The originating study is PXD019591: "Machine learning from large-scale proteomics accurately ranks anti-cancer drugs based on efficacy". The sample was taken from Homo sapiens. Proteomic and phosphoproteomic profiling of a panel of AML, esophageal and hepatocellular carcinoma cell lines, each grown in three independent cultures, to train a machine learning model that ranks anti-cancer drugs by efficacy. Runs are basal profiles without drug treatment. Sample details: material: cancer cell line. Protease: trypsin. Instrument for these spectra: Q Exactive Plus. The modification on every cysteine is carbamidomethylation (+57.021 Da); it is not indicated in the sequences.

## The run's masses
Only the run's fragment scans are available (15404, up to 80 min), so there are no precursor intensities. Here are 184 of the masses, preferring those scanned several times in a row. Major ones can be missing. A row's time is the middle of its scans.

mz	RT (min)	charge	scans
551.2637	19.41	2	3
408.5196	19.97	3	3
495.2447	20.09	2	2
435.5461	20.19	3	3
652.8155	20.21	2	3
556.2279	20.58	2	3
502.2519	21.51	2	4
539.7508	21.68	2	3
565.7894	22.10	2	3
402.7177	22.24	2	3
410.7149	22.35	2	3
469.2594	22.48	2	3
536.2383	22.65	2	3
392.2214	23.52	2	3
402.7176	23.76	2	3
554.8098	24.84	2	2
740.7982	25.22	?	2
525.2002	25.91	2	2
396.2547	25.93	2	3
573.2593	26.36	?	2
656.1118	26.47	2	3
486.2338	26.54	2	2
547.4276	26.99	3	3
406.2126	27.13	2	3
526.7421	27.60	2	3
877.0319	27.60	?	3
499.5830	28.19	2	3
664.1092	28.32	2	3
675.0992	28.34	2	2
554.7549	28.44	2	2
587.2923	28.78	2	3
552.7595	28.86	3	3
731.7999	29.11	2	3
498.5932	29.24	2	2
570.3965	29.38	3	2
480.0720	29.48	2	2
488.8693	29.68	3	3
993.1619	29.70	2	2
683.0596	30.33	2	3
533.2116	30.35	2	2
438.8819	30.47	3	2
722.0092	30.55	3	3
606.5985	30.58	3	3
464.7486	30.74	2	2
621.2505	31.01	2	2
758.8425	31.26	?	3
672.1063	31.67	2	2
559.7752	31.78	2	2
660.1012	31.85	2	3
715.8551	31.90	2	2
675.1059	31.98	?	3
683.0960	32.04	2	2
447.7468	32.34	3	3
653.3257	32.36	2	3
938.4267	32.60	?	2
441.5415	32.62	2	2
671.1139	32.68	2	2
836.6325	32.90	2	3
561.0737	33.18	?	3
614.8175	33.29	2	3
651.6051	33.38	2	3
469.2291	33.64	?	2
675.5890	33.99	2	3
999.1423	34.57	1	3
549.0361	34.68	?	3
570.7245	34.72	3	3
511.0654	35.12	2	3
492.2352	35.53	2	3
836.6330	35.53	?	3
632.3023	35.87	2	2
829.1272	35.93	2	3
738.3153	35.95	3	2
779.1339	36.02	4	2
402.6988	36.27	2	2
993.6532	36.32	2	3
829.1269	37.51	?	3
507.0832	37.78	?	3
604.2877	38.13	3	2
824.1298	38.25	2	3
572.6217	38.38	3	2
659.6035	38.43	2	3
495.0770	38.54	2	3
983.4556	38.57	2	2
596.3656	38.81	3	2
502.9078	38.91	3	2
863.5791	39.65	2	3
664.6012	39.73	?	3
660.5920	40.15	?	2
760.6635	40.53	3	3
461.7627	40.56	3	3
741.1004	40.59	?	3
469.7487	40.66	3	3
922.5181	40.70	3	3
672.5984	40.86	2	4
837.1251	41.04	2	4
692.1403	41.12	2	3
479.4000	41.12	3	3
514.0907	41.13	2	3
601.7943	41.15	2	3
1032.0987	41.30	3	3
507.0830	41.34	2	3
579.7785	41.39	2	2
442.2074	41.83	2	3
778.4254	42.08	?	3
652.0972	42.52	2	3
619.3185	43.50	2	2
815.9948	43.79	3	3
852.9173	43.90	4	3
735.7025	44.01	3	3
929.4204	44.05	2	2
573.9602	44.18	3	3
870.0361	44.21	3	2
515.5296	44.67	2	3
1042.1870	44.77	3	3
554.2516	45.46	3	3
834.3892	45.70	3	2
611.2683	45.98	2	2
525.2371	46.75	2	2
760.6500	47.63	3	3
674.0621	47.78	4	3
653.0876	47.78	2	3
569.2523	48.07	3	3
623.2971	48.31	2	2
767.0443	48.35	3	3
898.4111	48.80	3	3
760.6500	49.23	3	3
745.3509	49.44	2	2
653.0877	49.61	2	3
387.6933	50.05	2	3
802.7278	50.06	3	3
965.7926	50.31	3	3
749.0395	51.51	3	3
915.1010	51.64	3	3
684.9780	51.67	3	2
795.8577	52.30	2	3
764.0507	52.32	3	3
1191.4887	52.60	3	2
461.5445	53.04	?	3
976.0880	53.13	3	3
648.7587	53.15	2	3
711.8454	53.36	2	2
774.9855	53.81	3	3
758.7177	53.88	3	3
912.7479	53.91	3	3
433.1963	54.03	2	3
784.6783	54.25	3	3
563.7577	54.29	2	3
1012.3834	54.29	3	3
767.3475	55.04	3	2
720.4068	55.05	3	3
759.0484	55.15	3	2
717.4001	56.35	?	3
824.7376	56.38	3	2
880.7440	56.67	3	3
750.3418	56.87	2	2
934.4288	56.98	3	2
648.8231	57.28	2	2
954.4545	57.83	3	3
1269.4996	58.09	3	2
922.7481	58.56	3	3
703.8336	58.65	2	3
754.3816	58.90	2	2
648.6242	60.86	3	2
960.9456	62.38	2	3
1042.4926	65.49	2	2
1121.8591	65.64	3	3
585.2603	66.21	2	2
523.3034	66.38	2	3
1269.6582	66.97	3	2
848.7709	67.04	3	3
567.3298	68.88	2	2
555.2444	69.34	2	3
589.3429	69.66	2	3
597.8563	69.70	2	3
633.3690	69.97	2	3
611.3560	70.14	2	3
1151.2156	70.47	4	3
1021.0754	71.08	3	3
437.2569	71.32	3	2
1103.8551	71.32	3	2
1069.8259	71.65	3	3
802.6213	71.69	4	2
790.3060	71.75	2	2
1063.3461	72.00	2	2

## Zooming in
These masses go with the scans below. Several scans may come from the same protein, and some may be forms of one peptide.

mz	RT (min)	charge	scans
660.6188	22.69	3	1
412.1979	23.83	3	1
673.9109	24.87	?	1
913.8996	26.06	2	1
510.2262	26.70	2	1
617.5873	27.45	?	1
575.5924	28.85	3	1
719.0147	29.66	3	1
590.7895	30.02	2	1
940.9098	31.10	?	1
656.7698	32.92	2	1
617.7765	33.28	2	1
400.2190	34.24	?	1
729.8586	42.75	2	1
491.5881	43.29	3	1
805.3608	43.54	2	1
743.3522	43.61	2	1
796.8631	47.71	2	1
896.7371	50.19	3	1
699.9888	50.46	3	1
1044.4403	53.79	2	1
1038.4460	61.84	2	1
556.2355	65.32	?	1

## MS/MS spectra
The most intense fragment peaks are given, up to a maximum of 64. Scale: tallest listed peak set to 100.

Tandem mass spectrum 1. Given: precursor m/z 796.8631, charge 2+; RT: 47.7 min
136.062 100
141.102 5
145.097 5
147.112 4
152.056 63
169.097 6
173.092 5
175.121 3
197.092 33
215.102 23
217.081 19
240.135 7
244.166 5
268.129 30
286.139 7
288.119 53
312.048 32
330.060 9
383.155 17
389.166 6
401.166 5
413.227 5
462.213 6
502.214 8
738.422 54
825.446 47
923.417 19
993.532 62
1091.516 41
Candidates:
1. [+42.0106]-ATADTPAPASSGLS[+79.9663]PK, 70%
2. [+42.0106]-ATADTPAPASS[+79.9663]GLSPK, 10%
3. [+42.0106]-ATADTPAPAS[+79.9663]SGLSPK, 10%
The site of the modification is ambiguous.
Identified fragments for the leading candidate:
136.062 100 n/a
141.102 5 internal PA-CO
145.097 5 internal TA-CO
147.112 4 y1
152.056 63 n/a
169.097 6 internal PA
173.092 5 internal TA
175.121 3 n/a
197.092 33 b2-H2O
215.102 23 b2
217.081 19 internal DT
240.135 7 internal APA
244.166 5 y2
268.129 30 b3-H2O
286.139 7 b3
288.119 53 internal TAD
312.048 32 n/a
330.060 9 n/a
383.155 17 b4-H2O
389.166 6 internal TADT
401.166 5 b4
413.227 5 y9-H3PO4++
462.213 6 y9++
502.214 8 b5
738.422 54 n/a
825.446 47 y9-H3PO4
923.417 19 y9
993.532 62 y11-H3PO4
1091.516 41 y11

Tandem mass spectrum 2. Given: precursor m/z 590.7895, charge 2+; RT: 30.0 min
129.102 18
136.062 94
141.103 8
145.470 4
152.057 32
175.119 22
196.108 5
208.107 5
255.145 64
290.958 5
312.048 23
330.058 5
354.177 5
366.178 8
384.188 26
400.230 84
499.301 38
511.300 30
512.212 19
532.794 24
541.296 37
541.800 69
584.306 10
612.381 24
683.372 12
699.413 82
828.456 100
Candidates:
1. GS[+79.9663]KESLVPQR, 99%
Identified fragments:
129.102 18 n/a
136.062 94 n/a
141.103 8 n/a
145.470 4 n/a
152.057 32 n/a
175.119 22 y1
196.108 5 n/a
208.107 5 n/a
255.145 64 b3-H3PO4
290.958 5 n/a
312.048 23 n/a
330.058 5 n/a
354.177 5 n/a
366.178 8 n/a
384.188 26 b4-H3PO4
400.230 84 y3
499.301 38 y4
511.300 30 n/a
512.212 19 n/a
532.794 24 n/a
541.296 37 n/a
541.800 69 precursor-H3PO4++
584.306 10 b6-H3PO4
612.381 24 y5
683.372 12 b7-H3PO4
699.413 82 y6
828.456 100 y7

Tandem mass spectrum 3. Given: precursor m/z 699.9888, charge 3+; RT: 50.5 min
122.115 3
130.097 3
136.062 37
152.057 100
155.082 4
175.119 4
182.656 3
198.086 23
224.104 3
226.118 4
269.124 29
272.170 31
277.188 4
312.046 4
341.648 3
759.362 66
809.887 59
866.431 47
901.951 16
Candidates:
1. ALS[+79.9663]KGLQHEPAGVS[+79.9663]GSFPR, 30%
2. ALS[+79.9663]KGLQHEPAGVSGS[+79.9663]FPR, 15%
3. ALSKGLQHEPAGVS[+79.9663]GS[+79.9663]FPR, 10%
The site of the modification is ambiguous.
Identified fragments for the leading candidate:
122.115 3 n/a
130.097 3 n/a
136.062 37 n/a
152.057 100 n/a
155.082 4 n/a
175.119 4 y1
182.656 3 n/a
198.086 23 n/a
224.104 3 n/a
226.118 4 internal PAG
269.124 29 b5++
272.170 31 y2
277.188 4 n/a
312.046 4 n/a
341.648 3 n/a
759.362 66 n/a
809.887 59 y15++
866.431 47 n/a
901.951 16 n/a

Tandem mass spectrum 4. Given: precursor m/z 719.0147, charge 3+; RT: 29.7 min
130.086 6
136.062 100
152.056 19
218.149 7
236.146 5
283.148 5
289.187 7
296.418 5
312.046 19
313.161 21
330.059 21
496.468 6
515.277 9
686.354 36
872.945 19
Candidates:
1. AATS[+79.9663]HFNIRVMECRLAAK, 40%
2. AAT[+79.9663]SHFNIRVMECRLAAK, 20%
The site of the modification is ambiguous.
Identified fragments for the leading candidate:
130.086 6 y1-NH3
136.062 100 n/a
152.056 19 n/a
218.149 7 y2
236.146 5 n/a
283.148 5 n/a
289.187 7 y3
296.418 5 n/a
312.046 19 n/a
313.161 21 n/a
330.059 21 n/a
496.468 6 n/a
515.277 9 n/a
686.354 36 precursor-H3PO4+++
872.945 19 y14++

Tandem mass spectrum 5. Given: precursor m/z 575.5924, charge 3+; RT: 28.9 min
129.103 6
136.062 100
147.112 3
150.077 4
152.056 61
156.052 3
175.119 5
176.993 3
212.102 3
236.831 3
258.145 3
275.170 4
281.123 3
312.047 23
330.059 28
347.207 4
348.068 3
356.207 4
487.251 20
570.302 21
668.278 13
Candidates: unassigned

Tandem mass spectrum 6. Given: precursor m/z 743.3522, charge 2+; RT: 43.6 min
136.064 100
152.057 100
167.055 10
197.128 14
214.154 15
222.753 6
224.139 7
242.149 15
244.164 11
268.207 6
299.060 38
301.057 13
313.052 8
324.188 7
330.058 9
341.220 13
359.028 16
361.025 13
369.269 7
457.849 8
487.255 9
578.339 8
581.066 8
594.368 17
Candidates:
1. QLVYVEQAGSS[+79.9663]PK, 60%
2. QLVYVEQAGS[+79.9663]SPK, 25%
The site of the modification is ambiguous.
Identified fragments for the leading candidate:
136.064 100 n/a
152.057 100 n/a
167.055 10 n/a
197.128 14 n/a
214.154 15 a2
222.753 6 n/a
224.139 7 b2-H2O
242.149 15 b2
244.164 11 y2
268.207 6 n/a
299.060 38 n/a
301.057 13 n/a
313.052 8 n/a
324.188 7 b3-NH3
330.058 9 n/a
341.220 13 b3
359.028 16 n/a
361.025 13 n/a
369.269 7 n/a
457.849 8 n/a
487.255 9 b4-NH3
578.339 8 n/a
581.066 8 n/a
594.368 17 n/a

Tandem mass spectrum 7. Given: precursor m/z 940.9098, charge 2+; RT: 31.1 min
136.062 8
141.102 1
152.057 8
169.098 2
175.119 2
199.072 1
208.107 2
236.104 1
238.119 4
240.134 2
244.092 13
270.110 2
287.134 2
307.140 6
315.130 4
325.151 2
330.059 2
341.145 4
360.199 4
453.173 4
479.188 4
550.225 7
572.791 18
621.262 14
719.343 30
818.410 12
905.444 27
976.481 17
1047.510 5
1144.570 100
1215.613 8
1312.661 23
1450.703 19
Candidates:
1. GDAASS[+79.9663]PAPAASVGSSQGGAR, 75%
2. GDAAS[+79.9663]SPAPAASVGSSQGGAR, 25%
The site of the modification is ambiguous.
Identified fragments for the leading candidate:
136.062 8 n/a
141.102 1 internal PA-CO
152.057 8 n/a
169.098 2 internal PA
175.119 2 y1
199.072 1 n/a
208.107 2 n/a
236.104 1 n/a
238.119 4 n/a
240.134 2 internal APA
244.092 13 b3
270.110 2 n/a
287.134 2 a4
307.140 6 n/a
315.130 4 b4
325.151 2 n/a
330.059 2 n/a
341.145 4 n/a
360.199 4 y4
453.173 4 n/a
479.188 4 n/a
550.225 7 n/a
572.791 18 y13++
621.262 14 n/a
719.343 30 y8
818.410 12 y9
905.444 27 y10
976.481 17 y11
1047.510 5 y12
1144.570 100 y13
1215.613 8 y14
1312.661 23 y15
1450.703 19 n/a

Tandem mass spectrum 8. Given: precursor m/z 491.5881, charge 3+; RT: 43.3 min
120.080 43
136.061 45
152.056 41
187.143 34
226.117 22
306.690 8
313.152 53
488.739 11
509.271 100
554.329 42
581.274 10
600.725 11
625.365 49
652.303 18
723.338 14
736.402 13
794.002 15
Candidates:
1. PQSPVIQAAAVS[+79.9663]PK, 90%
Identified fragments:
120.080 43 n/a
136.061 45 n/a
152.056 41 n/a
187.143 34 n/a
226.117 22 b2
306.690 8 n/a
313.152 53 b3
488.739 11 n/a
509.271 100 b5
554.329 42 y6-H3PO4
581.274 10 y5
600.725 11 n/a
625.365 49 y7-H3PO4
652.303 18 y6
723.338 14 y7
736.402 13 n/a
794.002 15 n/a

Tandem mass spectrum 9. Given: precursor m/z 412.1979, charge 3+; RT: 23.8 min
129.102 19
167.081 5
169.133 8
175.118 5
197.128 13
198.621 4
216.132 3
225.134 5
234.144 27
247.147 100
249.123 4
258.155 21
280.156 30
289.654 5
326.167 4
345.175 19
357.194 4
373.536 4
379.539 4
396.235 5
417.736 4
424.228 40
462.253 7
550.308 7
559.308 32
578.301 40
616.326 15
Candidates:
1. RTPS[+79.9663]PGPVESK, 95%
Identified fragments:
129.102 19 y1-H2O
167.081 5 n/a
169.133 8 internal PV-CO
175.118 5 n/a
197.128 13 internal PV
198.621 4 n/a
216.132 3 y2-H2O
225.134 5 n/a
234.144 27 y2
247.147 100 n/a
249.123 4 n/a
258.155 21 b2
280.156 30 y5++
289.654 5 b6-H3PO4++
326.167 4 internal PVE
345.175 19 y3-H2O
357.194 4 y7++
373.536 4 n/a
379.539 4 precursor-H3PO4+++
396.235 5 n/a
417.736 4 n/a
424.228 40 b4-H3PO4
462.253 7 y4
550.308 7 n/a
559.308 32 y5
578.301 40 b6-H3PO4
616.326 15 y6

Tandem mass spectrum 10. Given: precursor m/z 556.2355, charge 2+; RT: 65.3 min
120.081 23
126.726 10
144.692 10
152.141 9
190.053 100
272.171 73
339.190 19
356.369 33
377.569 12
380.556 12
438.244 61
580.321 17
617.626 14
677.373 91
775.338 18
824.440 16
Candidates:
1. [+42.0106]-M[+15.9949]FPAAPS[+79.9663]PR, 99%
Identified fragments:
120.081 23 immonium F
126.726 10 n/a
144.692 10 n/a
152.141 9 n/a
190.053 100 b1
272.171 73 y2
339.190 19 y7-H3PO4++
356.369 33 n/a
377.569 12 n/a
380.556 12 n/a
438.244 61 y4-H3PO4
580.321 17 y6-H3PO4
617.626 14 n/a
677.373 91 y7-H3PO4
775.338 18 y7
824.440 16 y8-H3PO4

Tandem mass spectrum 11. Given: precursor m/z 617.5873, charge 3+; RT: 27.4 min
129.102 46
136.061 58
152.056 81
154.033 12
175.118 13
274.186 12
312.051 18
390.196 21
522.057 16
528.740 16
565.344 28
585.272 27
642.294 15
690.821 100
Candidates:
1. TS[+79.9663]SDPNLNNHCQEVR, 35%
2. T[+79.9663]SSDPNLNNHCQEVR, 25%
3. TSS[+79.9663]DPNLNNHCQEVR, 25%
The site of the modification is ambiguous.
Identified fragments for the leading candidate:
129.102 46 n/a
136.061 58 n/a
152.056 81 n/a
154.033 12 n/a
175.118 13 y1
274.186 12 y2
312.051 18 n/a
390.196 21 n/a
522.057 16 n/a
528.740 16 n/a
565.344 28 n/a
585.272 27 y9++
642.294 15 y10++
690.821 100 y11++

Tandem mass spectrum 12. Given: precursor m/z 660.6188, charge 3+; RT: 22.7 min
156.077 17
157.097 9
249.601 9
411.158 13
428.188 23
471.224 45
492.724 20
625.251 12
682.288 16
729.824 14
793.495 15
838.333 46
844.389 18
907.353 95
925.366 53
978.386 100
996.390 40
Candidates: unknown

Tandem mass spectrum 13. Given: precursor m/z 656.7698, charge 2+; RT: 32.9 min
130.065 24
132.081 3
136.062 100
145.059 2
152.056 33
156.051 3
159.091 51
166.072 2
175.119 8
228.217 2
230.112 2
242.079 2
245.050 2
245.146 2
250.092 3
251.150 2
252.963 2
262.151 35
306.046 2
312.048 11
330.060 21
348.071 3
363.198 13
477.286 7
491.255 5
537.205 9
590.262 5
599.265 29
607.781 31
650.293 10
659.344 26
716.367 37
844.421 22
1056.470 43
Candidates:
1. WS[+79.9663]DQGPAQTSR, 99%
Identified fragments:
130.065 24 n/a
132.081 3 n/a
136.062 100 n/a
145.059 2 n/a
152.056 33 n/a
156.051 3 n/a
159.091 51 immonium W
166.072 2 n/a
175.119 8 y1
228.217 2 n/a
230.112 2 internal QT
242.079 2 n/a
245.050 2 n/a
245.146 2 n/a
250.092 3 n/a
251.150 2 n/a
252.963 2 n/a
262.151 35 y2
306.046 2 n/a
312.048 11 n/a
330.060 21 n/a
348.071 3 n/a
363.198 13 y3
477.286 7 n/a
491.255 5 y4
537.205 9 n/a
590.262 5 n/a
599.265 29 n/a
607.781 31 precursor-H3PO4++
650.293 10 n/a
659.344 26 y6
716.367 37 y7
844.421 22 y8
1056.470 43 n/a

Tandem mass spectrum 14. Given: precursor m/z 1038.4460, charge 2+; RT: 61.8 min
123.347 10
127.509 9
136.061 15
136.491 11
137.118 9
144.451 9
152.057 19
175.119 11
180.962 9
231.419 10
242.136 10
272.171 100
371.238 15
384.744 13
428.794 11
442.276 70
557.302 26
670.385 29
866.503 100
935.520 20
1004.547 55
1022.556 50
Candidates:
1. AGMS[+79.9663]SNQSISS[+79.9663]PVLDAVPR, 35%
2. AGMSS[+79.9663]NQSISS[+79.9663]PVLDAVPR, 30%
3. AGMSSNQS[+79.9663]ISS[+79.9663]PVLDAVPR, 30%
The site of the modification is ambiguous.
Identified fragments for the leading candidate:
123.347 10 n/a
127.509 9 n/a
136.061 15 n/a
136.491 11 n/a
137.118 9 n/a
144.451 9 n/a
152.057 19 n/a
175.119 11 y1
180.962 9 n/a
231.419 10 n/a
242.136 10 n/a
272.171 100 y2
371.238 15 y3
384.744 13 n/a
428.794 11 n/a
442.276 70 y4
557.302 26 y5
670.385 29 y6
866.503 100 y8
935.520 20 y9-H3PO4
1004.547 55 n/a
1022.556 50 y10-H3PO4

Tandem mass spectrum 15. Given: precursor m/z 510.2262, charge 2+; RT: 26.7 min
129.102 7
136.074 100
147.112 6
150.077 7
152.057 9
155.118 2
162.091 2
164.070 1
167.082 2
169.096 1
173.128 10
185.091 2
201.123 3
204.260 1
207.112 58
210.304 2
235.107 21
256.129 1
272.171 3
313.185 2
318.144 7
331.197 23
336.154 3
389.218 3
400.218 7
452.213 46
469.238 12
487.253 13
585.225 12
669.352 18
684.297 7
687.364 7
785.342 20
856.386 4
Candidates:
1. YATVSS[+79.9663]PSK, 95%
Identified fragments:
129.102 7 y1-H2O
136.074 100 immonium Y
147.112 6 y1
150.077 7 n/a
152.057 9 n/a
155.118 2 n/a
162.091 2 n/a
164.070 1 n/a
167.082 2 internal PS-H2O
169.096 1 n/a
173.128 10 internal TV-CO
185.091 2 internal PS
201.123 3 internal TV
204.260 1 n/a
207.112 58 a2
210.304 2 n/a
235.107 21 b2
256.129 1 n/a
272.171 3 n/a
313.185 2 y3-H2O
318.144 7 b3-H2O
331.197 23 y3
336.154 3 b3
389.218 3 n/a
400.218 7 y4-H3PO4
452.213 46 n/a
469.238 12 n/a
487.253 13 y5-H3PO4
585.225 12 y5
669.352 18 n/a
684.297 7 y6
687.364 7 y7-H3PO4
785.342 20 y7
856.386 4 y8

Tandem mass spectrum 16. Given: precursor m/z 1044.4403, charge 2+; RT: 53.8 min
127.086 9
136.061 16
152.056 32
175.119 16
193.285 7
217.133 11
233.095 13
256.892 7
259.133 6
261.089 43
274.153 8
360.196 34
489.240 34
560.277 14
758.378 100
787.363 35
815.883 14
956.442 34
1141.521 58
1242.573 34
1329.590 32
Candidates:
1. MEVGPFSTGQES[+79.9663]PTAENAR, 99%
Identified fragments:
127.086 9 n/a
136.061 16 n/a
152.056 32 n/a
175.119 16 y1
193.285 7 n/a
217.133 11 n/a
233.095 13 a2
256.892 7 n/a
259.133 6 n/a
261.089 43 b2
274.153 8 n/a
360.196 34 y3
489.240 34 y4
560.277 14 y5
758.378 100 y7
787.363 35 y15-H3PO4++
815.883 14 n/a
956.442 34 y9-H3PO4
1141.521 58 y11-H3PO4
1242.573 34 y12-H3PO4
1329.590 32 n/a

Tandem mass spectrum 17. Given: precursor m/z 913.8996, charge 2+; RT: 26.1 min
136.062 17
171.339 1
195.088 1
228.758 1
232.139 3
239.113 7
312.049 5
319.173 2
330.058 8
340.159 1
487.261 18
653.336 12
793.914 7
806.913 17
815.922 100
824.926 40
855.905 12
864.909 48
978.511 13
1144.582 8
Candidates:
1. THTTALAGRS[+79.9663]PS[+79.9663]PASGR, 85%
Identified fragments:
136.062 17 n/a
171.339 1 n/a
195.088 1 n/a
228.758 1 n/a
232.139 3 y2
239.113 7 b2
312.049 5 n/a
319.173 2 y3
330.058 8 n/a
340.159 1 b3
487.261 18 y5
653.336 12 y7-H3PO4
793.914 7 n/a
806.913 17 n/a
815.922 100 n/a
824.926 40 n/a
855.905 12 n/a
864.909 48 precursor-H3PO4++
978.511 13 b10-H3PO4
1144.582 8 n/a

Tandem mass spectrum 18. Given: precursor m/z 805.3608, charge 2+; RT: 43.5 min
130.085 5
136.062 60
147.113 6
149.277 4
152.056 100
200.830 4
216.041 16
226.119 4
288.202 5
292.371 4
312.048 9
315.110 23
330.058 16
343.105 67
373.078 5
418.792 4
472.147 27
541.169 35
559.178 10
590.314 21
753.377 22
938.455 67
Candidates:
1. VY[+79.9663]ESIGQYGGETVK, 99%
Identified fragments:
130.085 5 y1-NH3
136.062 60 n/a
147.113 6 y1
149.277 4 n/a
152.056 100 n/a
200.830 4 n/a
216.041 16 immonium Y(ph)
226.119 4 n/a
288.202 5 n/a
292.371 4 n/a
312.048 9 n/a
315.110 23 a2
330.058 16 n/a
343.105 67 b2
373.078 5 internal Y[+79.9663]E
418.792 4 n/a
472.147 27 b3
541.169 35 b4-H2O
559.178 10 b4
590.314 21 y6
753.377 22 y7
938.455 67 y9

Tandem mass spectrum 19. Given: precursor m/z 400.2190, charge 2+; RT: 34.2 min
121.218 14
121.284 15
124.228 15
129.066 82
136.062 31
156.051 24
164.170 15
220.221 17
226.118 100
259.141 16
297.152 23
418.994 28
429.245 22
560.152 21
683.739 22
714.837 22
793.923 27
Candidates:
1. QPADQLK, 55%
Identified fragments:
121.218 14 n/a
121.284 15 n/a
124.228 15 n/a
129.066 82 n/a
136.062 31 n/a
156.051 24 n/a
164.170 15 n/a
220.221 17 n/a
226.118 100 b2
259.141 16 n/a
297.152 23 b3
418.994 28 n/a
429.245 22 n/a
560.152 21 n/a
683.739 22 n/a
714.837 22 n/a
793.923 27 n/a

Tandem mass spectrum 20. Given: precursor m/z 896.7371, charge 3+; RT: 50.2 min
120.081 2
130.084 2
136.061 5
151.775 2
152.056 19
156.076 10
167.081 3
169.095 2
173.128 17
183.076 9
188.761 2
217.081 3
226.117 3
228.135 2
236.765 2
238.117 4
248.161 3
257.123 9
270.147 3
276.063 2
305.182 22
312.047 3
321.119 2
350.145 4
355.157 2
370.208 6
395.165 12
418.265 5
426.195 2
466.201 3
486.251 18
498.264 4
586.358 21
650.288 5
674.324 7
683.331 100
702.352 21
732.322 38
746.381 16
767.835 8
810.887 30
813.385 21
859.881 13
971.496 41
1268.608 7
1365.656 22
Candidates: none found

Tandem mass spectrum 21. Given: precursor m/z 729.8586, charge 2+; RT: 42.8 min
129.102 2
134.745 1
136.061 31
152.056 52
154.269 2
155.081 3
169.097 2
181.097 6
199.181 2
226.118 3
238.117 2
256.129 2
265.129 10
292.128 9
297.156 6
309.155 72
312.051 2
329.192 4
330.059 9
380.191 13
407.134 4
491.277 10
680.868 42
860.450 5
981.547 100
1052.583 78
Candidates:
1. T[+79.9663]PQAPASANLVGPR, 90%
Identified fragments:
129.102 2 n/a
134.745 1 n/a
136.061 31 n/a
152.056 52 n/a
154.269 2 n/a
155.081 3 internal GP
169.097 2 internal AP
181.097 6 b2-H3PO4
199.181 2 n/a
226.118 3 internal PQ
238.117 2 internal PAS-H2O
256.129 2 internal PAS
265.129 10 n/a
292.128 9 n/a
297.156 6 internal PQA
309.155 72 b3-H3PO4
312.051 2 n/a
329.192 4 y3
330.059 9 n/a
380.191 13 b4-H3PO4
407.134 4 b3
491.277 10 y10++
680.868 42 precursor-H3PO4++
860.450 5 n/a
981.547 100 y10
1052.583 78 y11

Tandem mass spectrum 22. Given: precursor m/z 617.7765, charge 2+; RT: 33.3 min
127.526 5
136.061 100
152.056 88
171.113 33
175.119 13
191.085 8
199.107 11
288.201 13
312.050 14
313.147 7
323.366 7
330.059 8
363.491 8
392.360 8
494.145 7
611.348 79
Candidates:
1. PTGGGSS[+79.9663]PPEIR, 70%
2. PTGGGS[+79.9663]SPPEIR, 15%
The site of the modification is ambiguous.
Identified fragments for the leading candidate:
127.526 5 n/a
136.061 100 n/a
152.056 88 n/a
171.113 33 a2
175.119 13 y1
191.085 8 n/a
199.107 11 b2
288.201 13 y2
312.050 14 n/a
313.147 7 b4
323.366 7 n/a
330.059 8 n/a
363.491 8 n/a
392.360 8 n/a
494.145 7 n/a
611.348 79 y5

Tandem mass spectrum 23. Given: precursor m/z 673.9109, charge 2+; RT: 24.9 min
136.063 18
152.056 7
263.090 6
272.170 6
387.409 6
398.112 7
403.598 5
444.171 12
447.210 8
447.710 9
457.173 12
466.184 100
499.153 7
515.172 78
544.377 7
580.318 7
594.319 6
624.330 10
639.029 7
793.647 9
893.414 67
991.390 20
Candidates:
1. RRHSSILKPPR, 60%
Identified fragments:
136.063 18 n/a
152.056 7 n/a
263.090 6 n/a
272.170 6 y2
387.409 6 n/a
398.112 7 n/a
403.598 5 n/a
444.171 12 n/a
447.210 8 n/a
447.710 9 n/a
457.173 12 n/a
466.184 100 n/a
499.153 7 n/a
515.172 78 n/a
544.377 7 n/a
580.318 7 n/a
594.319 6 n/a
624.330 10 b5
639.029 7 n/a
793.647 9 n/a
893.414 67 n/a
991.390 20 n/a

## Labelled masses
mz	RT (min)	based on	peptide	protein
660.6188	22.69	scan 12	unassigned	-
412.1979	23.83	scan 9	RTPS[+79.9663]PGPVESK	FAM83B
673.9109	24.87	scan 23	RRHSSILKPPR (uncertain)	KNL1, if the peptide is right
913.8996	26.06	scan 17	THTTALAGRS[+79.9663]PS[+79.9663]PASGR	SRRM2
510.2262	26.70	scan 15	YATVSS[+79.9663]PSK	OTUD4
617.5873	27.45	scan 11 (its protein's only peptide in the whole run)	TS[+79.9663]SDPNLNNHCQEVR (site uncertain)	MTMR4 (rests on one peptide)
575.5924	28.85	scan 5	unassigned	-
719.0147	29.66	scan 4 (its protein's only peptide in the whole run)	AATS[+79.9663]HFNIRVMECRLAAK (only a guess)	GALK2, if the peptide is right (rests on one peptide)
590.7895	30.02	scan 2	GS[+79.9663]KESLVPQR	LATS1
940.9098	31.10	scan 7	GDAASS[+79.9663]PAPAASVGSSQGGAR (site uncertain)	CHTF18
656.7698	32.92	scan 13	WS[+79.9663]DQGPAQTSR	TNKS1BP1
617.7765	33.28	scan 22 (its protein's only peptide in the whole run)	PTGGGSS[+79.9663]PPEIR (site uncertain)	TNK1 (rests on one peptide)
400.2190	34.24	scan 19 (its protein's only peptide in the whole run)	QPADQLK (uncertain)	NEB, if the peptide is right (rests on one peptide)
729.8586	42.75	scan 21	T[+79.9663]PQAPASANLVGPR	SRRM2
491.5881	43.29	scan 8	PQSPVIQAAAVS[+79.9663]PK	ARFGEF2
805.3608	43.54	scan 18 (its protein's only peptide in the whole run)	VY[+79.9663]ESIGQYGGETVK	PALS1 (rests on one peptide)
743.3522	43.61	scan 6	QLVYVEQAGSS[+79.9663]PK (site uncertain)	ARHGAP39
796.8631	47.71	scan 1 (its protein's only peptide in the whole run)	[+42.0106]-ATADTPAPASSGLS[+79.9663]PK (site uncertain)	ZFC3H1 (rests on one peptide)
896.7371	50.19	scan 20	unassigned	-
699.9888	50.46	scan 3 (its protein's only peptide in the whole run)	ALS[+79.9663]KGLQHEPAGVS[+79.9663]GSFPR (only a guess)	CUL9, if the peptide is right (rests on one peptide)
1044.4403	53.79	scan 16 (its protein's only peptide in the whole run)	MEVGPFSTGQES[+79.9663]PTAENAR	LAS1L (rests on one peptide)
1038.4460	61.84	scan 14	AGMS[+79.9663]SNQSISS[+79.9663]PVLDAVPR (site uncertain)	SRRM2
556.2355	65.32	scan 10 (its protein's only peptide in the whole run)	[+42.0106]-M[+15.9949]FPAAPS[+79.9663]PR	NUP133 (rests on one peptide)

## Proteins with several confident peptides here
- Scans 14, 17 and 21: 3 peptides of Serine/arginine repetitive matrix protein 2 (SRRM2, Q9UQ35). These scans cover residues 286-302, 1394-1412 and 2329-2342 of its 2752 residues.